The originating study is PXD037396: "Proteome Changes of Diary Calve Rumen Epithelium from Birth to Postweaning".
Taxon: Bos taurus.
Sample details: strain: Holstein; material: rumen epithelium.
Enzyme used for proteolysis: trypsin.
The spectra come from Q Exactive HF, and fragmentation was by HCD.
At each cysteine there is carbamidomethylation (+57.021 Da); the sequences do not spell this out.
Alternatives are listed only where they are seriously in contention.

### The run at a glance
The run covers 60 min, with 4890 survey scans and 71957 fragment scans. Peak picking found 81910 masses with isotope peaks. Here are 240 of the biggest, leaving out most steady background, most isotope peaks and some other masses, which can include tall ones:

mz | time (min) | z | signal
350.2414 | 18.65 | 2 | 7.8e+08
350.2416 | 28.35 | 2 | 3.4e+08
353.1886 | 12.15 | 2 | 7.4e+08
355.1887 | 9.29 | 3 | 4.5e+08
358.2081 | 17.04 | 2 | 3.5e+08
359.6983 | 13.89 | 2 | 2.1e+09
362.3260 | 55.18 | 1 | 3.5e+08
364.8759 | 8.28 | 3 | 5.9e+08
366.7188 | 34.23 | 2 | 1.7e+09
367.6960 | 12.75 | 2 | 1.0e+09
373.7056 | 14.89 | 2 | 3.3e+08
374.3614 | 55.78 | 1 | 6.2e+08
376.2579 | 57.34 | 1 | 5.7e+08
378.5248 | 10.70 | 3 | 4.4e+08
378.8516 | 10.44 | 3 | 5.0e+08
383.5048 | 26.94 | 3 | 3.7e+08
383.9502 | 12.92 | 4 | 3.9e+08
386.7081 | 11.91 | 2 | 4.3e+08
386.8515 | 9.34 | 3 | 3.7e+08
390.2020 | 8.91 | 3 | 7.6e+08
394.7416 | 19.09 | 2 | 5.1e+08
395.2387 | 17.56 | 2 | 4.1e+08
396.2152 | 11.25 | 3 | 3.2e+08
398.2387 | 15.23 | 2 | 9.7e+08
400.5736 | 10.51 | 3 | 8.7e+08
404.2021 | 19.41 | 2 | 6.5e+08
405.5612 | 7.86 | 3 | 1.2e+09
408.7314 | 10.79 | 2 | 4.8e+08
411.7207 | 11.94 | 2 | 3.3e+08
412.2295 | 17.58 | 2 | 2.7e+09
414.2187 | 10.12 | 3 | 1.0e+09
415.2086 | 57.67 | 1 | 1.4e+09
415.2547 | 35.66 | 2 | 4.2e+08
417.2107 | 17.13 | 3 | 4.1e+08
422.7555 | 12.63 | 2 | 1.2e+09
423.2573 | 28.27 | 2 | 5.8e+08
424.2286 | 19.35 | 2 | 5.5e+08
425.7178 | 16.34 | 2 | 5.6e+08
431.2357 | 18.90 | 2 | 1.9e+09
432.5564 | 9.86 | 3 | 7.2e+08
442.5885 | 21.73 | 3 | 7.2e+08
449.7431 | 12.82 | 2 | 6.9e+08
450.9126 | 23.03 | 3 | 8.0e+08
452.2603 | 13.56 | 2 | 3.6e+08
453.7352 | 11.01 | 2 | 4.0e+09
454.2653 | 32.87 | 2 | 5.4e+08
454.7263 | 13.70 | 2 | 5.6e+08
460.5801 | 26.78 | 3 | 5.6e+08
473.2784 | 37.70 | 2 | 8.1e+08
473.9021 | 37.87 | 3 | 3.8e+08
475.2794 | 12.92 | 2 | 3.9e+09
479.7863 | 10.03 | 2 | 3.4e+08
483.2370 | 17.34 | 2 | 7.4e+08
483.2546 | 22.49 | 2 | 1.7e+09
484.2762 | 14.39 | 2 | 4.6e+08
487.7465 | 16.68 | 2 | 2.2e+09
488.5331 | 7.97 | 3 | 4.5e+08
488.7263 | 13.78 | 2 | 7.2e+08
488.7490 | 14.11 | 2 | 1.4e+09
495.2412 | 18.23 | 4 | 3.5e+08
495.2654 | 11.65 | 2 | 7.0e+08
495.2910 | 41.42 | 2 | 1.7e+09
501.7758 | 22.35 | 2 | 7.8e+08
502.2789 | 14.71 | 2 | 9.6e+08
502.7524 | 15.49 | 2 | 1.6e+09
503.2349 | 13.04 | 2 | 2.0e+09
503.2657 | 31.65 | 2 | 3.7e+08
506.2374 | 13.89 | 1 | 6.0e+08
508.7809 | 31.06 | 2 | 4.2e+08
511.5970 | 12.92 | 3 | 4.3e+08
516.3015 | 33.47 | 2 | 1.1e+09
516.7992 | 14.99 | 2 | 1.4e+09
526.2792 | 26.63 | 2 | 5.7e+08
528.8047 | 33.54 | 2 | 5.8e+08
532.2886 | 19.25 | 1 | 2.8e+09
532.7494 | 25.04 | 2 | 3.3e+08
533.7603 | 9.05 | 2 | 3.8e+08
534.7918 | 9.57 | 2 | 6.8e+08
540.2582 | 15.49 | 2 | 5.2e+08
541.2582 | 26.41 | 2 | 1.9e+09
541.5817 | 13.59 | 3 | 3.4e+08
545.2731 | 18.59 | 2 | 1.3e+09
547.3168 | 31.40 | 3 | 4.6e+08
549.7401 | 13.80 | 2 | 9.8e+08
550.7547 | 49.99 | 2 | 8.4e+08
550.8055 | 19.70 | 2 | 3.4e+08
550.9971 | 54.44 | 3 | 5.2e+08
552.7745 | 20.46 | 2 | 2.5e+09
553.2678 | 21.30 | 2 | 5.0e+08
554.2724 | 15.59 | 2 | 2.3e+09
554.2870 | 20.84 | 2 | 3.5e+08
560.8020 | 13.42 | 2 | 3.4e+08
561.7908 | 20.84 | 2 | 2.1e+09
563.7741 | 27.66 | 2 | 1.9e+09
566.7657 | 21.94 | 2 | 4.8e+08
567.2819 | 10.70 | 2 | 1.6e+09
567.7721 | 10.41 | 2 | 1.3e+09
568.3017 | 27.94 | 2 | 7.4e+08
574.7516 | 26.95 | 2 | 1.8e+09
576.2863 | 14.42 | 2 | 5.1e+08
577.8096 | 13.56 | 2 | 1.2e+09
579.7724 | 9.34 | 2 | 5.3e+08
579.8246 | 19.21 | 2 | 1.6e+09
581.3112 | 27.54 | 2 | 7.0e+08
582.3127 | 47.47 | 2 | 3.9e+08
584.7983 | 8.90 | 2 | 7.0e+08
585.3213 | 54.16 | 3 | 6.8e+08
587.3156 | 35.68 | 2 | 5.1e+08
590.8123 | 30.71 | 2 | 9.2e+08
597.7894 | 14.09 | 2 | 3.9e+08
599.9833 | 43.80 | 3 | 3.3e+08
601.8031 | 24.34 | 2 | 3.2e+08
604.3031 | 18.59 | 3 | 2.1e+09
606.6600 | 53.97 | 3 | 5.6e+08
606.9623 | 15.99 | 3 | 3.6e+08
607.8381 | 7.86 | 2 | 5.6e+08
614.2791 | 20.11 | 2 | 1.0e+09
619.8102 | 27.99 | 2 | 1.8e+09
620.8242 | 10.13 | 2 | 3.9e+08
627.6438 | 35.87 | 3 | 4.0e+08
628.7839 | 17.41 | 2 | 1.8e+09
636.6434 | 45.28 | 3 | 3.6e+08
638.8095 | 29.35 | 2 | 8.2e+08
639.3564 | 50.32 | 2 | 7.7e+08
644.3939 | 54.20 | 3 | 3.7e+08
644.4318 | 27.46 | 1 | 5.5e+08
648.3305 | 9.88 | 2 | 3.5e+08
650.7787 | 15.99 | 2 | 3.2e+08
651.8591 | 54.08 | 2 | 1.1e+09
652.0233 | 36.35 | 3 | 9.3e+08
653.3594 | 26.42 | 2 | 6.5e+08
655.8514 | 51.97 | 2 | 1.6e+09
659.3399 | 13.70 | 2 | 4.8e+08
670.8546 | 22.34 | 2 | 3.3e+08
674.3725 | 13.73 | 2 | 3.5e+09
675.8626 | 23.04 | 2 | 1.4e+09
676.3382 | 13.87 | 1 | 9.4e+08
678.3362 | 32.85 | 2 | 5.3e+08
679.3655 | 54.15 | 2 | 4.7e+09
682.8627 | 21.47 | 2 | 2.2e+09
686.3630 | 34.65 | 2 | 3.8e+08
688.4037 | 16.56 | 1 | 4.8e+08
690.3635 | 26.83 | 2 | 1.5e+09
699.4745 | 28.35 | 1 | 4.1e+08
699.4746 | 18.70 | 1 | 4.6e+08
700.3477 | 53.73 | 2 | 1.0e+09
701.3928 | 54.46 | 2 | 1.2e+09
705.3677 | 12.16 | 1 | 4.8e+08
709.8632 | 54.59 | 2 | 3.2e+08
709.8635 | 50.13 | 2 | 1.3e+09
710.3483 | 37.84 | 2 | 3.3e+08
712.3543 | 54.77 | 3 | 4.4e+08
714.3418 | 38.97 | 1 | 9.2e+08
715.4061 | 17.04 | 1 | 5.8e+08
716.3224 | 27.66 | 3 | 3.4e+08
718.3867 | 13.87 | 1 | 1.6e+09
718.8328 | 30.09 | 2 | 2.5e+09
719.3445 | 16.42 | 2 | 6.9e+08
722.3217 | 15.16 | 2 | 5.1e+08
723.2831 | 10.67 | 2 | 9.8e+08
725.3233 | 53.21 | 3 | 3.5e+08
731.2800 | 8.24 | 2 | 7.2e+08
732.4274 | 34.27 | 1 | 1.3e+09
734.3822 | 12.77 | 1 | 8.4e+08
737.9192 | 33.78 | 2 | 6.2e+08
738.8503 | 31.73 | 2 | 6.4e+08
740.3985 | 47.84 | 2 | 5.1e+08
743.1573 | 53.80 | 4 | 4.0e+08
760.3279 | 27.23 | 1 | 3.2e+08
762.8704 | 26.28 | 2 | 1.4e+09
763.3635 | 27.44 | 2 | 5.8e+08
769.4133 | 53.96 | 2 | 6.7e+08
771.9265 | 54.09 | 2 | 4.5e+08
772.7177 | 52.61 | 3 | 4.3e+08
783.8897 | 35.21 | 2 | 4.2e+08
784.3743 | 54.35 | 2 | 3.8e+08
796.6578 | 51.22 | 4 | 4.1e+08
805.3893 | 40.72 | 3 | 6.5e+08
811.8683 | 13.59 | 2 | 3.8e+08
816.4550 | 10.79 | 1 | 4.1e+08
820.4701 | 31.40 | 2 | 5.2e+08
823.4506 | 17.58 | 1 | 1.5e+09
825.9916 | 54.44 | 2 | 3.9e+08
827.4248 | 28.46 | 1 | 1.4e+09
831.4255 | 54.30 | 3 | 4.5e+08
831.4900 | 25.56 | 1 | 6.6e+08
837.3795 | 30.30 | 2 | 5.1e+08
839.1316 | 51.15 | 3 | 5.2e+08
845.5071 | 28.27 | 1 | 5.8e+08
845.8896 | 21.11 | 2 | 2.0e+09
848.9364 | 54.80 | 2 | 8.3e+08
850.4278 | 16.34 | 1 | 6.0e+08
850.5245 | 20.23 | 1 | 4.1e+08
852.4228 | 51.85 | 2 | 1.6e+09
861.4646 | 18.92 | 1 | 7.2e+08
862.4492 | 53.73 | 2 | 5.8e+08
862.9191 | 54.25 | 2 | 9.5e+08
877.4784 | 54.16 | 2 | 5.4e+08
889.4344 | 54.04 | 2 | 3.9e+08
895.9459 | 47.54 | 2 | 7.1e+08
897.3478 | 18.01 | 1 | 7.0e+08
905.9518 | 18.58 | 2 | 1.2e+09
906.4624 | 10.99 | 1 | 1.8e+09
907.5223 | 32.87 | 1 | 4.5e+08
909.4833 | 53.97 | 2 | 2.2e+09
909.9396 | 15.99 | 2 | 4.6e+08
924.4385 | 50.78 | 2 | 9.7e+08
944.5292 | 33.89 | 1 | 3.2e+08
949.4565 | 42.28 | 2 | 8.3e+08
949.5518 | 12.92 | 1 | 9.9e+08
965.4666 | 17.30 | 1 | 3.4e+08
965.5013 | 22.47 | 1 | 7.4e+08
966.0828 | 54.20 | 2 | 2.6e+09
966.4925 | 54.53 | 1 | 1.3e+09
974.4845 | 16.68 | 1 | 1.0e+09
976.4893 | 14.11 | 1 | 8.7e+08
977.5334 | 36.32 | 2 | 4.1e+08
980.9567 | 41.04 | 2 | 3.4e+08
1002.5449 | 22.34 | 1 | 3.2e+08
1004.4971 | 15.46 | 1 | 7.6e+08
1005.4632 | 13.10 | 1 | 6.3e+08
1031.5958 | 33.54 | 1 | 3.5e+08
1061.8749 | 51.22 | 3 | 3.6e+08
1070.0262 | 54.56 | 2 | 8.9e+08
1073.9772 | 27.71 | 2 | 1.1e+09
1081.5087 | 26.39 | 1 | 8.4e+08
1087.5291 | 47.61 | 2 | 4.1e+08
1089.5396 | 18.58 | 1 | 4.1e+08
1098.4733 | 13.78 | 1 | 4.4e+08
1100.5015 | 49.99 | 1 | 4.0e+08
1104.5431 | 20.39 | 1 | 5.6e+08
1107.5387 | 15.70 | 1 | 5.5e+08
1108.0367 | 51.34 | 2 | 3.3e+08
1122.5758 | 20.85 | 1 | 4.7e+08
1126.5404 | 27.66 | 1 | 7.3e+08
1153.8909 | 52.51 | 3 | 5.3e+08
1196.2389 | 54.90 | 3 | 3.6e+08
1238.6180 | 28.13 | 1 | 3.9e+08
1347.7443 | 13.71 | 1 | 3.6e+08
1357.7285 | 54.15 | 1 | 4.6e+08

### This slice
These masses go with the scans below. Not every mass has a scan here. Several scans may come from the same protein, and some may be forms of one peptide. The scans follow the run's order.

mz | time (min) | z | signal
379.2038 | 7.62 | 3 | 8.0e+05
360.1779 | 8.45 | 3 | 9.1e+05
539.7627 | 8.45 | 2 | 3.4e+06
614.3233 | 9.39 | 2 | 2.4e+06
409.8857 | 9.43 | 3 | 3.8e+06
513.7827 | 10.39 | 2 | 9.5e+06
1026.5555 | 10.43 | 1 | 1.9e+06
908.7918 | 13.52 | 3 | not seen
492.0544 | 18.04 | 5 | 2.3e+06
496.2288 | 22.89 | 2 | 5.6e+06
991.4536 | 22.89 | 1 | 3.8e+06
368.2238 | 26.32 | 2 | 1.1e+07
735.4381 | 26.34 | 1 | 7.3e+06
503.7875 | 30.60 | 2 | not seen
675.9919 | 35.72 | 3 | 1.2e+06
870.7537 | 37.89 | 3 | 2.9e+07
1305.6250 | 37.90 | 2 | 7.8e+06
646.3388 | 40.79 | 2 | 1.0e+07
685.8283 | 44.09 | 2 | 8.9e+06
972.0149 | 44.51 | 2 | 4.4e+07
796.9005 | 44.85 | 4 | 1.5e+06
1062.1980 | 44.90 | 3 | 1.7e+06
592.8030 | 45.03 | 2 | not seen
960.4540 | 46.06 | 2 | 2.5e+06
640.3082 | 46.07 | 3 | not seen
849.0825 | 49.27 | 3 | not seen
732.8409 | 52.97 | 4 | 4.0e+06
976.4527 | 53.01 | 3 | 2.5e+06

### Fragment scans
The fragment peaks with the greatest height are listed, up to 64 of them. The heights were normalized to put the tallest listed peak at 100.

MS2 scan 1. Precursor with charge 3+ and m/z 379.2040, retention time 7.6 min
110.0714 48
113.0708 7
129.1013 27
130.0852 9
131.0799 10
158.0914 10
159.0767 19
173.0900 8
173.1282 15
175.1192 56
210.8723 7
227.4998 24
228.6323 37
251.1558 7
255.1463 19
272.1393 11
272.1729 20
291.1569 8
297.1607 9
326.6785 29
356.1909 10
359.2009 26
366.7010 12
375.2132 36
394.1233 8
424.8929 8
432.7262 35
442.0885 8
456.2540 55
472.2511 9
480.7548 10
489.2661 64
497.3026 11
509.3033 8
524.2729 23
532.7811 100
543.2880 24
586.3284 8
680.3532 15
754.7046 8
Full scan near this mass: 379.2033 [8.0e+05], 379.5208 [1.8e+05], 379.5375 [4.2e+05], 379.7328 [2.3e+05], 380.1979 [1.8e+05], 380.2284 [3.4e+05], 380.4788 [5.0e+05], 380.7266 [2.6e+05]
Marked peaks: 175.1192 [y1] | 272.1729 [y2] | 359.2009 [y3] | 456.2540 [y4] | 228.6323 [y4++] | 297.1607 [y5++] | 375.2132 [y6++] | 489.2661 [y8++] | 532.7811 [y9++] | 159.0767 [b2] | 543.2880 [b5] | 680.3532 [b6] | 432.7262 [b8++] | 158.0914 [y1-NH3] | 255.1463 [y2-NH3] | 366.7010 [y6-NH3++] | 480.7548 [y8-NH3++] | 524.2729 [y9-NH3++] | 131.0799 [a2] | 472.2511 [int SIDR] | 110.0714 [imm(H)]
ID: ASIDRHPSPR
P(correct): 99%
From: Death-associated protein 1 (DAP, Q5EAE6)

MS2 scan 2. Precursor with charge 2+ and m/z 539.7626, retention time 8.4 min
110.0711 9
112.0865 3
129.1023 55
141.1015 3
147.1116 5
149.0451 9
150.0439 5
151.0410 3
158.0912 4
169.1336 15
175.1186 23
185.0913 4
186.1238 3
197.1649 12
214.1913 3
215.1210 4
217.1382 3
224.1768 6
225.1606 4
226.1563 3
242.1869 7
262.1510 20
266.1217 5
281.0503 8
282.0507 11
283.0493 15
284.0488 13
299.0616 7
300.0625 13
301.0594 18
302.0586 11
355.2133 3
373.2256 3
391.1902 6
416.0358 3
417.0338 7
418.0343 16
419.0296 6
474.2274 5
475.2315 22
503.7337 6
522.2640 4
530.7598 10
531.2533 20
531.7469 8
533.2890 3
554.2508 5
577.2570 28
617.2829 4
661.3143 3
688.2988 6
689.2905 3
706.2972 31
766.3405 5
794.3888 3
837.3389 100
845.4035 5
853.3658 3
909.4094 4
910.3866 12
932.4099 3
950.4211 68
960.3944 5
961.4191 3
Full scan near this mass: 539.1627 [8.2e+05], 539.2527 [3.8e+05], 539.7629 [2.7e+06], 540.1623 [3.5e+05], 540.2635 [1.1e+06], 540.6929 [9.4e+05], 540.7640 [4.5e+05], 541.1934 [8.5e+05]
Marked peaks: 175.1186 [y1] | 262.1510 [y2] | 391.1902 [y3] | 577.2570 [y5] | 706.2972 [y6] | 837.3389 [y7] | 950.4211 [y8] | 242.1869 [b2] | 373.2256 [b3] | 158.0912 [y1-NH3] | 932.4099 [y8-H2O] | 224.1768 [b2-H2O] | 225.1606 [b2-NH3] | 355.2133 [b3-H2O] | 214.1913 [a2] | 530.7598 [p-H2O++] | 531.2533 [p-NH3++] | 112.0865 [imm(R-NH3)]
ID: KLMEGEESR
P(correct): 99%
From: Keratin, type II cytoskeletal 80 (KRT80, A0JND2) (or a close relative)

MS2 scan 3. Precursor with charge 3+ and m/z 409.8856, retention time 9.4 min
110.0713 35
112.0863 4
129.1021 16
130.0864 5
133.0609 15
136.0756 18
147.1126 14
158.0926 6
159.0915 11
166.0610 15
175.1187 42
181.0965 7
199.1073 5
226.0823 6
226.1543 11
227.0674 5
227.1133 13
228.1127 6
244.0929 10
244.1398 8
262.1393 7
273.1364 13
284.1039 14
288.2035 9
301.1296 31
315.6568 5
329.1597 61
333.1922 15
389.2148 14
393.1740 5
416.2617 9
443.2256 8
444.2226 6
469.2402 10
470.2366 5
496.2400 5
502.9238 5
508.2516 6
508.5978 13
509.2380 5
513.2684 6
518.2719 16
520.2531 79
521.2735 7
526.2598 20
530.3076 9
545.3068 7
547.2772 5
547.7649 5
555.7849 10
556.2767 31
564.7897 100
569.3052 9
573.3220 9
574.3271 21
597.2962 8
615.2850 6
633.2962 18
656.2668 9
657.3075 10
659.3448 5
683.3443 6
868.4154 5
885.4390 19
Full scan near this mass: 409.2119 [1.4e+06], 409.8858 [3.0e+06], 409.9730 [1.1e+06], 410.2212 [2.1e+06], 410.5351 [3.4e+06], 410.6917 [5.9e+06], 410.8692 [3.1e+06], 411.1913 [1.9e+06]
Marked peaks: 175.1187 [y1] | 288.2035 [y2] | 416.2617 [y3] | 545.3068 [y4] | 659.3448 [y5] | 885.4390 [y7] | 443.2256 [y7++] | 521.2735 [y8++] | 564.7897 [y9++] | 569.3052 [b5] | 683.3443 [b6] | 158.0926 [y1-NH3] | 868.4154 [y7-NH3] | 555.7849 [y9-H2O++] | 556.2767 [y9-NH3++] | 518.2719 [b9-H2O++] | 470.2366 [int SRPE] | 112.0863 [imm(R-NH3)]
ID: VSRPENEQLR
P(correct): 99%
From: Protein LSM14 homolog A (LSM14A, Q3MHF8)

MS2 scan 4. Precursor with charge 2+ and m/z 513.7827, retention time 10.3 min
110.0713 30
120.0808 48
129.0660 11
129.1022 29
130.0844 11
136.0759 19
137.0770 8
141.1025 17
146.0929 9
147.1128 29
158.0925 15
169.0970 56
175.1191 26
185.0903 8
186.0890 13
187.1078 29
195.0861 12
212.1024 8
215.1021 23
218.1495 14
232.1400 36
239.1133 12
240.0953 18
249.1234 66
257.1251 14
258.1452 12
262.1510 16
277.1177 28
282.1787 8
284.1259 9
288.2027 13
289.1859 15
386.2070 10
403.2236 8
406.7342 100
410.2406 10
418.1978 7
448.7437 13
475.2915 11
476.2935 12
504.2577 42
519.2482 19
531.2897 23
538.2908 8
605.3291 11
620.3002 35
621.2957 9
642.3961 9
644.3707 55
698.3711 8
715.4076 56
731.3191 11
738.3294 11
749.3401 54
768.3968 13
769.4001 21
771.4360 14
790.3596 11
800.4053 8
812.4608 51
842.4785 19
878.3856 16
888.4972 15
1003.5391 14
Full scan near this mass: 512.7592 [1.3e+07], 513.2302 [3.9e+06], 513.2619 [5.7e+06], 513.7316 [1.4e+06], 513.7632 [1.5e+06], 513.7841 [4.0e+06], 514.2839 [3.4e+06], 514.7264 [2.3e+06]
Marked peaks: 147.1128 [y1] | 531.2897 [y4] | 644.3707 [y5] | 715.4076 [y6] | 812.4608 [y7] | 406.7342 [y7++] | 215.1021 [b2] | 129.1022 [y1-H2O] | 130.0844 [y1-NH3] | 258.1452 [y2-NH3] | 386.2070 [y3-NH3] | 187.1078 [a2] | 282.1787 [int PAI] | 284.1259 [int DPA] | 410.2406 [int PAIQ]
ID: VDPAIQQQK
P(correct): 99%
From: Keratin, type II cytoskeletal 80 (KRT80, A0JND2) (or a close relative)

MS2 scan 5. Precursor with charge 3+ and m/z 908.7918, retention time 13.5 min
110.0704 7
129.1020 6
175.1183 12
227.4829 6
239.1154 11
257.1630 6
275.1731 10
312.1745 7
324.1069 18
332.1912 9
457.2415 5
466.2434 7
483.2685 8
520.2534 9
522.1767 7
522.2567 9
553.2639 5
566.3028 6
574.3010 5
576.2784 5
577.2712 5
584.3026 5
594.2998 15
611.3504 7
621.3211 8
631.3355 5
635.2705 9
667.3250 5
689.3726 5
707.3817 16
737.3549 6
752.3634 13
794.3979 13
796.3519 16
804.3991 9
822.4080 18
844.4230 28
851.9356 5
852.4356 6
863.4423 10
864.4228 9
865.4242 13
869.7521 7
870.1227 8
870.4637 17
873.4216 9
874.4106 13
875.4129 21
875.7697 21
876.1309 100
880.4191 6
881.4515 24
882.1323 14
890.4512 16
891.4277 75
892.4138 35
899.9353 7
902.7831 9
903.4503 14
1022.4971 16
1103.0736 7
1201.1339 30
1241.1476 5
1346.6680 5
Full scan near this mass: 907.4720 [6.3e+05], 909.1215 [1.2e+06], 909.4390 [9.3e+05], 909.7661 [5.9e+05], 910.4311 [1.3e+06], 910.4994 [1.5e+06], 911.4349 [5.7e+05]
Marked peaks: 175.1183 [y1] | 312.1745 [y2] | 1022.4971 [y8] | 1103.0736 [y19++] | 1201.1339 [y21++] | 324.1069 [b2] | 864.4228 [b7] | 851.9356 [b15++] | 876.1309 [p-H3PO4+++] | 902.7831 [p-H2O+++] | 110.0704 [imm(H)] | 852.4356 [b15++ iso1]
ID: RS(ph)PVSTRPLPSTSQKPIENQEHR
P(correct): 55%
From: Protein LSM14 homolog A (LSM14A, Q3MHF8), if the peptide is right

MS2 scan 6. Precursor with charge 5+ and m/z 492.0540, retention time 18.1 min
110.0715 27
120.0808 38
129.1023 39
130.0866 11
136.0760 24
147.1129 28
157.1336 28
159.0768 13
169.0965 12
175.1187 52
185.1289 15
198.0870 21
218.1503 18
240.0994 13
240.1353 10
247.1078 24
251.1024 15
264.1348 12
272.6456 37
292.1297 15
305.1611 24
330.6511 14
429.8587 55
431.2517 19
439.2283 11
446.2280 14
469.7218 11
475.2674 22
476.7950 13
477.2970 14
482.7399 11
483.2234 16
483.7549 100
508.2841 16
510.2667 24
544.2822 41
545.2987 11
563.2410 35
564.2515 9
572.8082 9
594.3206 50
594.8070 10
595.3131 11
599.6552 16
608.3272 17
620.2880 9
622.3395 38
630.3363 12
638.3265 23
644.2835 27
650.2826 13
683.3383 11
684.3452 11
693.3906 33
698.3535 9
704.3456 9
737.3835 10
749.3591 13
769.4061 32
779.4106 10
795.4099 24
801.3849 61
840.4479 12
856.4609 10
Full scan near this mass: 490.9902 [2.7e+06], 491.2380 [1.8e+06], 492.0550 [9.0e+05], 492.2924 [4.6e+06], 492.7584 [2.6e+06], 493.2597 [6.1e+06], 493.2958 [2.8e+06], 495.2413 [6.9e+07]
Marked peaks: 175.1187 [y1] | 698.3535 [y6] | 795.4099 [y7] | 594.8070 [y10++] | 630.3363 [y11++] | 779.4106 [y14++] | 599.6552 [y17+++] | 563.2410 [b5] | 330.6511 [b6++] | 544.2822 [y5-NH3] | 240.1353 [int PAA] | 439.2283 [int PAAAQ] | 110.0715 [imm(H)] | 120.0808 [imm(F)] | 595.3131 [y10++ iso1]
ID: GDKDFPPAAAQVAHQKPHASIDR
P(correct): 90%
From: Death-associated protein 1 (DAP, Q5EAE6)

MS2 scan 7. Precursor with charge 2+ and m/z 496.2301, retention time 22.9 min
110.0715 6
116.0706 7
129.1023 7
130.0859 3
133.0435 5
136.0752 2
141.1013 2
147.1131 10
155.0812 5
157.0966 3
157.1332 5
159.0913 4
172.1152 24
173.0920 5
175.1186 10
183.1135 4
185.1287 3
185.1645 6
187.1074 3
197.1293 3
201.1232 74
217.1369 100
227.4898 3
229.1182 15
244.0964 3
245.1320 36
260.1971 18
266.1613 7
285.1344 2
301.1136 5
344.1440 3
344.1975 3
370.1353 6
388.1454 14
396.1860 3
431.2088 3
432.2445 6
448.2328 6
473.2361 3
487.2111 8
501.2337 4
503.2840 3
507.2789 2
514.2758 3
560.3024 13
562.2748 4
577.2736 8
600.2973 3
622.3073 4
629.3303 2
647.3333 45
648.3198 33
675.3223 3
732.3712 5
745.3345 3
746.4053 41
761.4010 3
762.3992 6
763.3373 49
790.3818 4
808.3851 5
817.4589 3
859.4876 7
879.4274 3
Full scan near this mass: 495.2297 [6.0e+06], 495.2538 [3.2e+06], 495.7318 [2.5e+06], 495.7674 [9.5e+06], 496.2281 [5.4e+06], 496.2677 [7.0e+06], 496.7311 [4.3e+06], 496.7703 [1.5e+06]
Marked peaks: 175.1186 [y1] | 448.2328 [y3] | 577.2736 [y4] | 648.3198 [y5] | 763.3373 [y6] | 229.1182 [b2] | 344.1440 [b3] | 431.2088 [y3-NH3] | 745.3345 [y6-H2O] | 201.1232 [a2] | 133.0435 [imm(C(cam))]
ID: DLDAECLR
P(correct): 99%
From: Keratin, type II cytoskeletal 80 (KRT80, A0JND2) (or a close relative)
Looks chimeric with: MLVSGAGDIK/2 at m/z 495.77, with 147.1131 [y1] | 245.1320 [b2] | 260.1971 [y2] | 344.1975 [b3] | 432.2445 [y4] | 503.2840 [y5] | 560.3024 [y6] | 647.3333 [y7] | 746.4053 [y8] | 859.4876 [y9]

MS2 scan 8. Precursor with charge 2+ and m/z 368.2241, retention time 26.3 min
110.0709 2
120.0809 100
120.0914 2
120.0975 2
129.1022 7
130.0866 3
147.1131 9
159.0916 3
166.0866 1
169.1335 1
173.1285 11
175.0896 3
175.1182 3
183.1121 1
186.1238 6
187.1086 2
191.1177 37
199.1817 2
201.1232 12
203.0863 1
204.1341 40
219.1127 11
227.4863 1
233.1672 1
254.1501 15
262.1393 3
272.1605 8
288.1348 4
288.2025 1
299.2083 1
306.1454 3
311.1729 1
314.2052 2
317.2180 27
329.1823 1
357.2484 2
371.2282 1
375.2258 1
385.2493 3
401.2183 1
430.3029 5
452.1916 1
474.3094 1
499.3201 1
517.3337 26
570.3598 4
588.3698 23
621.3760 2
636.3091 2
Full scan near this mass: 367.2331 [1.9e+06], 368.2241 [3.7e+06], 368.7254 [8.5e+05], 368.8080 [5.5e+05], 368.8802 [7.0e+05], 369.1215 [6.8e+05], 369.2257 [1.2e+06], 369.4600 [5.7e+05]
Marked peaks: 147.1131 [y1] | 204.1341 [y2] | 317.2180 [y3] | 430.3029 [y4] | 517.3337 [y5] | 588.3698 [y6] | 219.1127 [b2] | 306.1454 [b3] | 129.1022 [y1-H2O] | 130.0866 [y1-NH3] | 186.1238 [y2-H2O] | 187.1086 [y2-NH3] | 299.2083 [y3-H2O] | 499.3201 [y5-H2O] | 570.3598 [y6-H2O] | 288.1348 [b3-H2O] | 401.2183 [b4-H2O] | 191.1177 [a2] | 173.1285 [int SL-CO] | 183.1121 [int SL-H2O] | 201.1232 [int SL] | 254.1501 [int ASL-H2O] | 272.1605 [int ASL] | 314.2052 [int SLI] | 371.2282 [int SLIG] | 120.0809 [imm(F)]
ID: FASLIGK
P(correct): 95%
From: Keratin, type II cytoskeletal 80 (KRT80, A0JND2) (or a close relative)

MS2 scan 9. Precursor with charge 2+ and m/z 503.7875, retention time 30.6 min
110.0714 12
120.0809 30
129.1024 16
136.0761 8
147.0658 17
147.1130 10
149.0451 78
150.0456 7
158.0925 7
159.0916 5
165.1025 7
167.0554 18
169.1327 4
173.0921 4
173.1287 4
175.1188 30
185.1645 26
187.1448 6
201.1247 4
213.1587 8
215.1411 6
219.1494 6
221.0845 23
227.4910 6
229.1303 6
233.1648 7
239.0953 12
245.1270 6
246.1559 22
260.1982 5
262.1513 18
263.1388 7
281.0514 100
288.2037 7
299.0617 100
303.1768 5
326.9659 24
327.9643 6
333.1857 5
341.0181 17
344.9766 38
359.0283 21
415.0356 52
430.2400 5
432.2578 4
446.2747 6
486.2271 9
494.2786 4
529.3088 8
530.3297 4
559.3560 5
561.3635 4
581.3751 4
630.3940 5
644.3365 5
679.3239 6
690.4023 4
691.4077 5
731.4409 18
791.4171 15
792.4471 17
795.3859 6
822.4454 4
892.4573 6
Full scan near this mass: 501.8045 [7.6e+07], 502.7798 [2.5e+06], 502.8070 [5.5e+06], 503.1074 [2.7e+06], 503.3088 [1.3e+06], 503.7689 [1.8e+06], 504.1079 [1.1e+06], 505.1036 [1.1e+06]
Marked peaks: 175.1188 [y1] | 262.1513 [y2] | 446.2747 [y4] | 559.3560 [y5] | 630.3940 [y6] | 731.4409 [y7] | 158.0925 [y1-NH3] | 245.1270 [y2-NH3] | 120.0809 [imm(F)]
ID: FQTALALSR
P(correct): 90%
From: KIF-binding protein (KIFBP, Q3SYS9)

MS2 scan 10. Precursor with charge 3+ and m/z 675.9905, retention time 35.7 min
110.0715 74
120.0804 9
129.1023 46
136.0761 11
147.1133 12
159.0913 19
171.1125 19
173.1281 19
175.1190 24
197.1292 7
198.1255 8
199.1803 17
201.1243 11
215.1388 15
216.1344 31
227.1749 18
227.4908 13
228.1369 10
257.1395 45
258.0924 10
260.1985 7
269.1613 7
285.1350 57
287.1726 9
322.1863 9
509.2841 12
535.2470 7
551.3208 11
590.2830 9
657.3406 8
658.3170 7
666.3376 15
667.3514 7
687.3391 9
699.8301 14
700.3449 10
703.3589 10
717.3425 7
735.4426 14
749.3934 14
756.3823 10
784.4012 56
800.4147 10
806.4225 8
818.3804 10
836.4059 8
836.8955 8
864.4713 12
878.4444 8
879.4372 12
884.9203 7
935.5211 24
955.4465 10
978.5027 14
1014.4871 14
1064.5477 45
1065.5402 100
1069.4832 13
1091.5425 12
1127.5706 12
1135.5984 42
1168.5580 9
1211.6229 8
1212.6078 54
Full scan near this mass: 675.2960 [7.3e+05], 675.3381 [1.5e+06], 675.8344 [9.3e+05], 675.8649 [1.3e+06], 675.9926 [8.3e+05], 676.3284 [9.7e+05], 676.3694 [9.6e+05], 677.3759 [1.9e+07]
Marked peaks: 175.1190 [y1] | 703.3589 [y6] | 818.3804 [y7] | 955.4465 [y8] | 1069.4832 [y9] | 535.2470 [y9++] | 1168.5580 [y10] | 699.8301 [y12++] | 756.3823 [y13++] | 836.4059 [y14++] | 884.9203 [y15++] | 590.2830 [y15+++] | 171.1125 [b2] | 110.0715 [imm(H)]
ID: LGSPCIMVVNHDASCIPR
P(correct): 99%
From: tRNA (cytosine(34)-C(5))-methyltransferase (NSUN2, A0AAA9SZ98)
Looks chimeric with: SKAEAEALYQIK/2 at m/z 675.87, with 147.1133 [y1] | 216.1344 [b2] | 260.1985 [y2] | 287.1726 [b3] | 551.3208 [y4] | 735.4426 [y6] | 800.4147 [b8] | 935.5211 [y8] | 1091.5425 [b10] | 1135.5984 [y10]

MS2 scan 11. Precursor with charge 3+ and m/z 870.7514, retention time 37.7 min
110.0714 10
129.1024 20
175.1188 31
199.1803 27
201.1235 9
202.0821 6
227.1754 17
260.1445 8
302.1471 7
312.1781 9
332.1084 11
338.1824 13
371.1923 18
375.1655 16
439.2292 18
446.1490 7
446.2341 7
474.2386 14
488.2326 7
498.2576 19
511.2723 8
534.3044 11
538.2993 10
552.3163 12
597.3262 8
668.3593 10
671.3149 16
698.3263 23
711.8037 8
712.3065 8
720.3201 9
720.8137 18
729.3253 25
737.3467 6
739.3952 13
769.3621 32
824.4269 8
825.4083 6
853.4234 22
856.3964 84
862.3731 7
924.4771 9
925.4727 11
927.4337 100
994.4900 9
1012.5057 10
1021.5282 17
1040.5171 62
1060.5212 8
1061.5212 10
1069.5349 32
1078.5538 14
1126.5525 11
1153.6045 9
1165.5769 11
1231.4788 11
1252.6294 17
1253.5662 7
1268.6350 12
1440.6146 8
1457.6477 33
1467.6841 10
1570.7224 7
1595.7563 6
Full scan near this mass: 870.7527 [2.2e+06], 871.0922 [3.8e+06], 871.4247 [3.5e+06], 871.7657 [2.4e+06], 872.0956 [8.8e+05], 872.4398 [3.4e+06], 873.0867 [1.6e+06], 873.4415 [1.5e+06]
Marked peaks: 175.1188 [y1] | 538.2993 [y4] | 698.3263 [y5] | 769.3621 [y6] | 856.3964 [y7] | 927.4337 [y8] | 1040.5171 [y9] | 1153.6045 [y10] | 1268.6350 [y11] | 227.1754 [b2] | 552.3163 [b5] | 824.4269 [b8] | 925.4727 [b9] | 1012.5057 [b10] | 1126.5525 [b11] | 1457.6477 [b14] | 729.3253 [b14++] | 1570.7224 [b15] | 1467.6841 [y13-NH3] | 534.3044 [b5-H2O] | 994.4900 [b10-H2O] | 1440.6146 [b14-NH3] | 720.3201 [b14-H2O++] | 720.8137 [b14-NH3++] | 199.1803 [a2] | 201.1235 [int TV] | 202.0821 [int SN] | 332.1084 [int SED] | 439.2292 [int LTSH] | 446.1490 [int NSED] | 110.0714 [imm(H)]
ID: LLTSHTGNTSNSEDILASACYTVR
P(correct): 99%
From: Plakophilin-1 (PKP1, Q28161)
Looks chimeric with: MKDVPGFLQQSQSSGPGQAAVWHR/3 at m/z 871.09, with 260.1445 [b2] | 312.1781 [y2] | 474.2386 [b4] | 498.2576 [y3] | 597.3262 [y4] | 668.3593 [y5] | 739.3952 [y6] | 924.4771 [y8] | 1021.5282 [y9] | 1078.5538 [y10] | 1595.7563 [y15]

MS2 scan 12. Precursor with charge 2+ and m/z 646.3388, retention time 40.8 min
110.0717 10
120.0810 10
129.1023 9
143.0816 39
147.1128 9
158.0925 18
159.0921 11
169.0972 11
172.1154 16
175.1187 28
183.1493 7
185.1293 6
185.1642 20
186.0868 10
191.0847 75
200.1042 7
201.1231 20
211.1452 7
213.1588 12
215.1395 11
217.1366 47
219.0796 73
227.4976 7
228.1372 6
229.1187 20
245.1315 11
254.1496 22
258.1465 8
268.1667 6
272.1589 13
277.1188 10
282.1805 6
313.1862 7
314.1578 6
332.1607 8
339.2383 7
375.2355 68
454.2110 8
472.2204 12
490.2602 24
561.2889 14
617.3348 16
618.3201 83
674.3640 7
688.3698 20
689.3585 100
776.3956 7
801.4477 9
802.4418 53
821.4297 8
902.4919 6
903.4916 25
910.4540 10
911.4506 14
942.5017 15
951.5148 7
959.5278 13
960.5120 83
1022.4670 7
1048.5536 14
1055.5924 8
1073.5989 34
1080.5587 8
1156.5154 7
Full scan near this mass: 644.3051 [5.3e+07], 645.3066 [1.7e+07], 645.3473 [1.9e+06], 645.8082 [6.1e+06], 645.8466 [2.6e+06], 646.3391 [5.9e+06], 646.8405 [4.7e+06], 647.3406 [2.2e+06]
Marked peaks: 175.1187 [y1] | 375.2355 [y3] | 490.2602 [y4] | 618.3201 [y6] | 689.3585 [y7] | 802.4418 [y8] | 903.4916 [y9] | 960.5120 [y10] | 1073.5989 [y11] | 219.0796 [b2] | 332.1607 [b3] | 158.0925 [y1-NH3] | 942.5017 [y10-H2O] | 1055.5924 [y11-H2O] | 472.2204 [b5-H2O] | 191.0847 [a2] | 185.1293 [int LA] | 200.1042 [int AGA] | 201.1231 [int SL] | 215.1395 [int TL] | 217.1366 [int ML-CO] | 245.1315 [int ML] | 254.1496 [int LGT-H2O] | 272.1589 [int LGT] | 313.1862 [int LAGA]
ID: SMLGTLAGAN(deam)SLR
P(correct): 99%
From: Plakophilin-1 (PKP1, Q28161)

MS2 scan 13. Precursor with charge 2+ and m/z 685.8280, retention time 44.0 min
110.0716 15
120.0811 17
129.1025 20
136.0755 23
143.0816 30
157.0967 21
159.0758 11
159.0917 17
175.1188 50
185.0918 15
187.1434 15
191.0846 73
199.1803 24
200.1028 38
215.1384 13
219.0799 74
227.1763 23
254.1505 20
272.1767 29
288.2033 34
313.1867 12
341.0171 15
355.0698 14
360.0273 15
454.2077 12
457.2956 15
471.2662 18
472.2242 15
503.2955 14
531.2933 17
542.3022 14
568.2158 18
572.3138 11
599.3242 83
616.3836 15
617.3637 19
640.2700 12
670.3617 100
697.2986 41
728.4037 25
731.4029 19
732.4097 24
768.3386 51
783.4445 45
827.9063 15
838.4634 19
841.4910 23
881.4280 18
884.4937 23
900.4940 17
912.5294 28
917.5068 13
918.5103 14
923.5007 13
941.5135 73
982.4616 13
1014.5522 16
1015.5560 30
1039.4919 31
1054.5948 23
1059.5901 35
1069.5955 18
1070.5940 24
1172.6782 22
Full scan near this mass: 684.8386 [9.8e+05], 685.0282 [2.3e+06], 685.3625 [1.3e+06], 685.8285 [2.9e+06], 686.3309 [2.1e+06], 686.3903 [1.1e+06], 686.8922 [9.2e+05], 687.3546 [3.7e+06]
Against scan 12, this peptide measures about 78.98 Da heavier. The peaks in common include that scan's b2 and y1. Moved by the same mass: scan 12's y6 to 697.2986, y7 to 768.3386, y8 to 881.4280, y9 to 982.4616, y10 to 1039.4919.
Marked peaks: 175.1188 [y1] | 288.2033 [y2] | 697.2986 [y6] | 768.3386 [y7] | 881.4280 [y8] | 982.4616 [y9] | 1039.4919 [y10] | 219.0799 [b2] | 471.2662 [y4-H3PO4] | 542.3022 [y5-H3PO4] | 599.3242 [y6-H3PO4] | 670.3617 [y7-H3PO4] | 783.4445 [y8-H3PO4] | 884.4937 [y9-H3PO4] | 941.5135 [y10-H3PO4] | 1054.5948 [y11-H3PO4] | 472.2242 [b5-H2O] | 191.0846 [a2] | 159.0758 [int GT] | 187.1434 [int TL-CO] | 200.1028 [int AGA] | 215.1384 [int TL] | 313.1867 [int LAGA]
ID: SMLGTLAGANS(ph)LR
P(correct): 98%
From: Plakophilin-1 (PKP1, Q28161)

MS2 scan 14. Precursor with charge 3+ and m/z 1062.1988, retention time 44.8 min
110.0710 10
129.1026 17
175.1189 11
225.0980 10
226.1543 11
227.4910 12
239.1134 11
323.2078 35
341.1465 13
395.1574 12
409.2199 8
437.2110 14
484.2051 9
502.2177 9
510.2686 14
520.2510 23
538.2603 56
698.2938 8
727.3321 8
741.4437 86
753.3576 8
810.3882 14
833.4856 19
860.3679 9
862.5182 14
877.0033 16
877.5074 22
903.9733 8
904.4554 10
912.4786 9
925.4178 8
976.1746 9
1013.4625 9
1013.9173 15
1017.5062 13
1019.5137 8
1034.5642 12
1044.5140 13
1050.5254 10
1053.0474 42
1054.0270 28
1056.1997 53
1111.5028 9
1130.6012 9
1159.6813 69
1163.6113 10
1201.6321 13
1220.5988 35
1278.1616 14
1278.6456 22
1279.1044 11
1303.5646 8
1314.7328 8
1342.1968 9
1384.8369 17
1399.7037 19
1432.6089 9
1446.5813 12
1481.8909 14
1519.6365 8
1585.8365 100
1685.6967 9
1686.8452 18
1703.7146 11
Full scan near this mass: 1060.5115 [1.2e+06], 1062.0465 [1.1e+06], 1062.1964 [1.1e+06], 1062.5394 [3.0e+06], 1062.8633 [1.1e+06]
Marked peaks: 175.1189 [y1] | 862.5182 [y8] | 1159.6813 [y11] | 1384.8369 [y13] | 1481.8909 [y14] | 741.4437 [y14++] | 833.4856 [y16++] | 877.0033 [y17++] | 1034.5642 [y19++] | 1278.1616 [y23++] | 1342.1968 [y24++] | 1399.7037 [y25++] | 976.1746 [y26+++] | 502.2177 [b4] | 860.3679 [b7] | 1303.5646 [b10] | 1432.6089 [b11] | 1519.6365 [b12] | 1703.7146 [b14] | 1013.4625 [b17++] | 484.2051 [b4-H2O] | 727.3321 [b6-H2O] | 1685.6967 [b14-H2O] | 1056.1997 [p-H2O+++] | 323.2078 [int PPK] | 877.5074 [y17++ iso1]
ID: EEKDKDDQEWESPSPPKPTVFISGVIAR
P(correct): 90%
From: Death-associated protein 1 (DAP, Q5EAE6)

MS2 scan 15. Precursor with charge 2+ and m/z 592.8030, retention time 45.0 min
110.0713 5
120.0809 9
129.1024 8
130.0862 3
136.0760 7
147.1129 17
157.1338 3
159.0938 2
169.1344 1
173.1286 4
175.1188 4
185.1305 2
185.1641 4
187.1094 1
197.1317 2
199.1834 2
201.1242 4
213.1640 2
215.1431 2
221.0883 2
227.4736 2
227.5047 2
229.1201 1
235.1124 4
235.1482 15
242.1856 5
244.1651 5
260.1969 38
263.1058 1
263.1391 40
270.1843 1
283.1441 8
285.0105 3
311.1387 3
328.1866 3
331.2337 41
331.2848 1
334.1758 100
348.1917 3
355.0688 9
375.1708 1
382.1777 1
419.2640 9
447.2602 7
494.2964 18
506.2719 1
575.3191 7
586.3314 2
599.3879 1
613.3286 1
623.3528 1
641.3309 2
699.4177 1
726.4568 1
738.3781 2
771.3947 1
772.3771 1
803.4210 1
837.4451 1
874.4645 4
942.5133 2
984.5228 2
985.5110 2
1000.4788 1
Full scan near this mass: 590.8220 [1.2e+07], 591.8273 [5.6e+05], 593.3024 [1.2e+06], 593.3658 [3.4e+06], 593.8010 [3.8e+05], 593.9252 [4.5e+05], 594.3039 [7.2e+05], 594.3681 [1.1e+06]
Marked peaks: 147.1129 [y1] | 244.1651 [y2] | 575.3191 [y5] | 803.4210 [y7] | 874.4645 [y8] | 311.1387 [b2] | 382.1777 [b3] | 129.1024 [y1-H2O] | 130.0862 [y1-NH3] | 283.1441 [a2] | 120.0809 [imm(F)] | 136.0760 [imm(Y)]
ID: FYALDPSFPK
P(correct): 90%
From: tRNA (cytosine(34)-C(5))-methyltransferase (NSUN2, A0AAA9SZ98)

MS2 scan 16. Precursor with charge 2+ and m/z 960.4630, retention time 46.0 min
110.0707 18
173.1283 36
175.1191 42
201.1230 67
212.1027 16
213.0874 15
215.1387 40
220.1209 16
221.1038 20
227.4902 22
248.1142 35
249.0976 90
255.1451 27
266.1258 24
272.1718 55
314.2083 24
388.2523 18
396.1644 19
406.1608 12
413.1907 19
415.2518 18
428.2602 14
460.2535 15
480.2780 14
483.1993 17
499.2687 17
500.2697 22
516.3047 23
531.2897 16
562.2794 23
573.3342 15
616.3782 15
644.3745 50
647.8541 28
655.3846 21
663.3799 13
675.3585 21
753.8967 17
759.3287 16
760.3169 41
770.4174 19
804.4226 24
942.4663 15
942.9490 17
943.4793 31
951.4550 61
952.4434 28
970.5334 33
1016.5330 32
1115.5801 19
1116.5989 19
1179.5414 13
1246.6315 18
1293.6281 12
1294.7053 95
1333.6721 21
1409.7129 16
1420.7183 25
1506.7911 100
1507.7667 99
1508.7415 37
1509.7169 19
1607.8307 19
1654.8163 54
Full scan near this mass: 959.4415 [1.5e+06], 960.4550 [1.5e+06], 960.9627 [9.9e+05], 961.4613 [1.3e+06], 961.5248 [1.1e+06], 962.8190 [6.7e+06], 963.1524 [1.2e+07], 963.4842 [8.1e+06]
Marked peaks: 175.1191 [y1] | 562.2794 [y4] | 675.3585 [y5] | 1016.5330 [y8] | 1115.5801 [y9] | 1246.6315 [y10] | 1333.6721 [y11] | 1420.7183 [y12] | 1654.8163 [y14] | 266.1258 [b2] | 413.1907 [b3] | 248.1142 [b2-H2O] | 249.0976 [b2-NH3] | 396.1644 [b3-NH3] | 483.1993 [b4-NH3] | 951.4550 [p-H2O++] | 110.0707 [imm(H)]
ID: QHFSSSMVNNIINLCR
P(correct): 99%
From: Plakophilin-1 (PKP1, Q28161)

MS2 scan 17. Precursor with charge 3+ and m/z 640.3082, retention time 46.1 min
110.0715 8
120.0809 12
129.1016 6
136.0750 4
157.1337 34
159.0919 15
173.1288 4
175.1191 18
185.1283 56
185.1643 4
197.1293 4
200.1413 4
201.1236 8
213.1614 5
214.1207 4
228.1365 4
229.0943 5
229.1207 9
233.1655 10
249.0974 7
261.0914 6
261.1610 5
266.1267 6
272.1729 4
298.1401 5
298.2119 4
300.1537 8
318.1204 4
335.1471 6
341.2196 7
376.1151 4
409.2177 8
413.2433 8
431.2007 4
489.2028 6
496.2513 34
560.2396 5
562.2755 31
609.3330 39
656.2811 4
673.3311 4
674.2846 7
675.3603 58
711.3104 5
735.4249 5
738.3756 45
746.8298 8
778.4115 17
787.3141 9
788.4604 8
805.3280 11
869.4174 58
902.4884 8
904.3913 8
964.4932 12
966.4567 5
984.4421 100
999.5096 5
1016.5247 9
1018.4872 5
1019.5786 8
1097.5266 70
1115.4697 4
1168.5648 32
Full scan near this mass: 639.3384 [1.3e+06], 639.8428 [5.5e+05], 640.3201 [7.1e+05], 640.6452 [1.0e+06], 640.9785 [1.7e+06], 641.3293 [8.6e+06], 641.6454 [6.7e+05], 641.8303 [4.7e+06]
Compared with scan 16, this peptide measures about 1.01 Da lighter. The peaks in common include scan 16's y1, y4, y5 and y8.
Marked peaks: 175.1191 [y1] | 335.1471 [y2] | 562.2755 [y4] | 675.3603 [y5] | 902.4884 [y7] | 1016.5247 [y8] | 249.0974 [b2] | 318.1204 [y2-NH3] | 431.2007 [y3-NH3] | 999.5096 [y8-NH3] | 110.0715 [imm(H)] | 120.0809 [imm(F)]
ID: (pyro)-QHFSSSM(ox)VNNIINLCR
P(correct): 90%
From: Plakophilin-1 (PKP1, Q28161)

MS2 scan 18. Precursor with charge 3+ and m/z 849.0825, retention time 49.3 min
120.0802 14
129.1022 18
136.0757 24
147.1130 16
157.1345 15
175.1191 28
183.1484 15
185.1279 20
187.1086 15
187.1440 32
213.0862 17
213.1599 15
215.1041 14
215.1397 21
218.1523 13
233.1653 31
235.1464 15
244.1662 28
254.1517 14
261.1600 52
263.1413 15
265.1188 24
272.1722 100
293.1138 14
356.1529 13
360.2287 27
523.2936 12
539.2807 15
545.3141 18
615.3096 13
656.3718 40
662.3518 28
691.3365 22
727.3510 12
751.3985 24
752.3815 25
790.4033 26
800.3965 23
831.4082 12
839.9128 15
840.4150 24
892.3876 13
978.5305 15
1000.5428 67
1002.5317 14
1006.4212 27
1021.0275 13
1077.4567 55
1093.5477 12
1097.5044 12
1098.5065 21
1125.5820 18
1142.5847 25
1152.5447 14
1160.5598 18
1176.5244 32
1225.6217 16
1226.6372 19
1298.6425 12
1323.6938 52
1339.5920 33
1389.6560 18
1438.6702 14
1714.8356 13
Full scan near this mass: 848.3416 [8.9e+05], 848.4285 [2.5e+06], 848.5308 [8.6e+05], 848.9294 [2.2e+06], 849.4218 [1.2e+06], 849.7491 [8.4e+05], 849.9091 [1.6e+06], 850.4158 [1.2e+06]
Marked peaks: 175.1191 [y1] | 691.3365 [y5] | 790.4033 [y6] | 1000.5428 [y8] | 1160.5598 [y9] | 1714.8356 [y14] | 1021.0275 [y17++] | 293.1138 [b2] | 800.3965 [y13-H2O++] | 265.1188 [a2] | 136.0757 [imm(Y)]
ID: YEPDPTKPDTLQCPIVLCGWR
P(correct): 90%
From: tRNA (cytosine(34)-C(5))-methyltransferase (NSUN2, A0AAA9SZ98)

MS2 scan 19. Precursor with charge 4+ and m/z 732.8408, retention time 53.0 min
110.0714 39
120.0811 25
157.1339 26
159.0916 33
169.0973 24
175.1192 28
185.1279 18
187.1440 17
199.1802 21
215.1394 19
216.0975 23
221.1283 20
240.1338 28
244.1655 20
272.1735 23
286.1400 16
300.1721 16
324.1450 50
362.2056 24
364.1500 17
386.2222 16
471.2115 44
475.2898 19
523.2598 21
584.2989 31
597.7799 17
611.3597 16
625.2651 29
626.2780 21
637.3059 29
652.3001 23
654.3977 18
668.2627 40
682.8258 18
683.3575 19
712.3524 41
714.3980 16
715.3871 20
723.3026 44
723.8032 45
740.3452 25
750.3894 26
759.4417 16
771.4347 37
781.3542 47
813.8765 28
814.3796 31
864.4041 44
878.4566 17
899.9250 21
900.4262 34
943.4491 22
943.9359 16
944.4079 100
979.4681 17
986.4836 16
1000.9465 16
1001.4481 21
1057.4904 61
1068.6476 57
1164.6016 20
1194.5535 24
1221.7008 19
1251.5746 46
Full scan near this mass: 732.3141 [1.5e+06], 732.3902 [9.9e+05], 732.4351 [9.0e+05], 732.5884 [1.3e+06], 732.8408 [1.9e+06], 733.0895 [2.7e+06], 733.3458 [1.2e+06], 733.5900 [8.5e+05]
Marked peaks: 175.1192 [y1] | 523.2598 [y4] | 652.3001 [y5] | 781.3542 [y6] | 944.4079 [y7] | 1057.4904 [y8] | 1194.5535 [y9] | 597.7799 [y9++] | 1251.5746 [y10] | 682.8258 [y11++] | 740.3452 [y12++] | 813.8765 [y13++] | 864.4041 [y14++] | 899.9250 [y15++] | 943.4491 [y16++] | 1000.9465 [y17++] | 324.1450 [b2] | 471.2115 [b3] | 584.2989 [b4] | 712.3524 [b5] | 216.0975 [int QS] | 286.1400 [int DLG] | 364.1500 [int TFD] | 110.0714 [imm(H)] | 120.0811 [imm(F)] | 159.0916 [imm(W)] | 814.3796 [y13++ iso1] | 900.4262 [y15++ iso1] | 1001.4481 [y17++ iso1]
ID: WHFLQSQDSATFDLGHLYEEYQGR selected as M+1
P(correct): 98%
From: Keratin, type II cytoskeletal 80 (KRT80, A0JND2) (or a close relative)

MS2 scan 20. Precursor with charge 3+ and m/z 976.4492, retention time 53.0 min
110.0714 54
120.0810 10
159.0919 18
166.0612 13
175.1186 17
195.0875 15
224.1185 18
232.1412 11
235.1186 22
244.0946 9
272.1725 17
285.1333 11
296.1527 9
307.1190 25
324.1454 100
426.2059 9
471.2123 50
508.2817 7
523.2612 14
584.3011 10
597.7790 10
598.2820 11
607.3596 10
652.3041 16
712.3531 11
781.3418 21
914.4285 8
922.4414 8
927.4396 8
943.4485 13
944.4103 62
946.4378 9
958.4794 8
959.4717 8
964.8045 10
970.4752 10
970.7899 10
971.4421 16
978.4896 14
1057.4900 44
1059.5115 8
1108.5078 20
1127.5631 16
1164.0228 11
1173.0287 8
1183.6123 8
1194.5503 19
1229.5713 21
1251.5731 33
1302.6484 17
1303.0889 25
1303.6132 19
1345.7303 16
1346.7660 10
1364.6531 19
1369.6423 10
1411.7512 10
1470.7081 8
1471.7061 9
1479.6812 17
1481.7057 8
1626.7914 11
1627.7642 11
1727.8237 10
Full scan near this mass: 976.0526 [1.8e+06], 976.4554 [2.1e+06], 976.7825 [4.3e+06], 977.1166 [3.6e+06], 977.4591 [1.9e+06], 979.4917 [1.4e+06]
Marked peaks: 175.1186 [y1] | 232.1412 [y2] | 523.2612 [y4] | 652.3041 [y5] | 781.3418 [y6] | 944.4103 [y7] | 1057.4900 [y8] | 1194.5503 [y9] | 597.7790 [y9++] | 1251.5731 [y10] | 1364.6531 [y11] | 1479.6812 [y12] | 943.4485 [y16++] | 1108.5078 [y19++] | 914.4285 [y23+++] | 324.1454 [b2] | 471.2123 [b3] | 584.3011 [b4] | 712.3531 [b5] | 927.4396 [b7] | 1164.0228 [y20-NH3++] | 296.1527 [a2] | 195.0875 [int GH] | 244.0946 [int QD] | 285.1333 [int HF] | 110.0714 [imm(H)] | 120.0810 [imm(F)] | 159.0919 [imm(W)] | 598.2820 [y9++ iso1]
ID: WHFLQSQDSATFDLGHLYEEYQGR
P(correct): 99%
From: Keratin, type II cytoskeletal 80 (KRT80, A0JND2) (or a close relative)

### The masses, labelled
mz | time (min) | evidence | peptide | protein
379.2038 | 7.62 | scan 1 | ASIDRHPSPR | DAP
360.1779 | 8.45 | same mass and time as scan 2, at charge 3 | KLMEGEESR | KRT80 (or a close relative)
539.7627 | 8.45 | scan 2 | KLMEGEESR | KRT80 (or a close relative)
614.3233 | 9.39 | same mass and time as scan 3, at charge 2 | VSRPENEQLR | LSM14A
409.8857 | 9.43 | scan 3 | VSRPENEQLR | LSM14A
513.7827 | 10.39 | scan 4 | VDPAIQQQK | KRT80 (or a close relative)
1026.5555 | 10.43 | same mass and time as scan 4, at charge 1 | VDPAIQQQK | KRT80 (or a close relative)
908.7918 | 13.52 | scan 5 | RS(ph)PVSTRPLPSTSQKPIENQEHR (uncertain) | LSM14A, if the peptide is right
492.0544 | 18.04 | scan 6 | GDKDFPPAAAQVAHQKPHASIDR | DAP
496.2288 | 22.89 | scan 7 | DLDAECLR | KRT80 (or a close relative)
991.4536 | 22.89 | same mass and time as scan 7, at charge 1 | DLDAECLR | KRT80 (or a close relative)
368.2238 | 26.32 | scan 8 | FASLIGK | KRT80 (or a close relative)
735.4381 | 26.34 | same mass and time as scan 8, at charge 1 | FASLIGK | KRT80 (or a close relative)
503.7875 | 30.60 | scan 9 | FQTALALSR | KIFBP
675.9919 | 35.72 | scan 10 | LGSPCIMVVNHDASCIPR | NSUN2
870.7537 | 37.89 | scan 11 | LLTSHTGNTSNSEDILASACYTVR | PKP1
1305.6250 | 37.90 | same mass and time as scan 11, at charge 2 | LLTSHTGNTSNSEDILASACYTVR | PKP1
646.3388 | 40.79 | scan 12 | SMLGTLAGAN(deam)SLR | PKP1
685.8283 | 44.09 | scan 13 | SMLGTLAGANS(ph)LR | PKP1
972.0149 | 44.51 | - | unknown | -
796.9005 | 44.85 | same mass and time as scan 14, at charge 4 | EEKDKDDQEWESPSPPKPTVFISGVIAR | DAP
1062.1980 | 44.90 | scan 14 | EEKDKDDQEWESPSPPKPTVFISGVIAR | DAP
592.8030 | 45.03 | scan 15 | FYALDPSFPK | NSUN2
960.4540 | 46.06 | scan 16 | QHFSSSMVNNIINLCR | PKP1
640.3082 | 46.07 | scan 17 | (pyro)-QHFSSSM(ox)VNNIINLCR | PKP1
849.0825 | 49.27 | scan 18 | YEPDPTKPDTLQCPIVLCGWR | NSUN2
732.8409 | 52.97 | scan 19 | WHFLQSQDSATFDLGHLYEEYQGR selected as M+1 | KRT80 (or a close relative)
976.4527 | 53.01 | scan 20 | WHFLQSQDSATFDLGHLYEEYQGR | KRT80 (or a close relative)

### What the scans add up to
- Scans 1, 6 and 14: 3 peptides of Death-associated protein 1 (DAP, Q5EAE6). These scans cover residues 38-93 of its 102 residues.
- Scans 2, 4, 7, 8, 19 and 20: 5 peptides of Keratin, type II cytoskeletal 80 (KRT80, A0JND2). These scans cover residues 72-80, 94-100, 115-138, 191-198 and 385-393 of its 422 residues.
- Scans 10, 15 and 18: 3 peptides of tRNA (cytosine(34)-C(5))-methyltransferase (NSUN2, A0AAA9SZ98). These scans cover residues 230-247, 535-544 and 660-680 of its 777 residues.
- Scans 11, 12, 13, 16 and 17: 3 peptides of Plakophilin-1 (PKP1, Q28161). These scans cover residues 623-646, 658-673 and 709-721 of its 727 residues.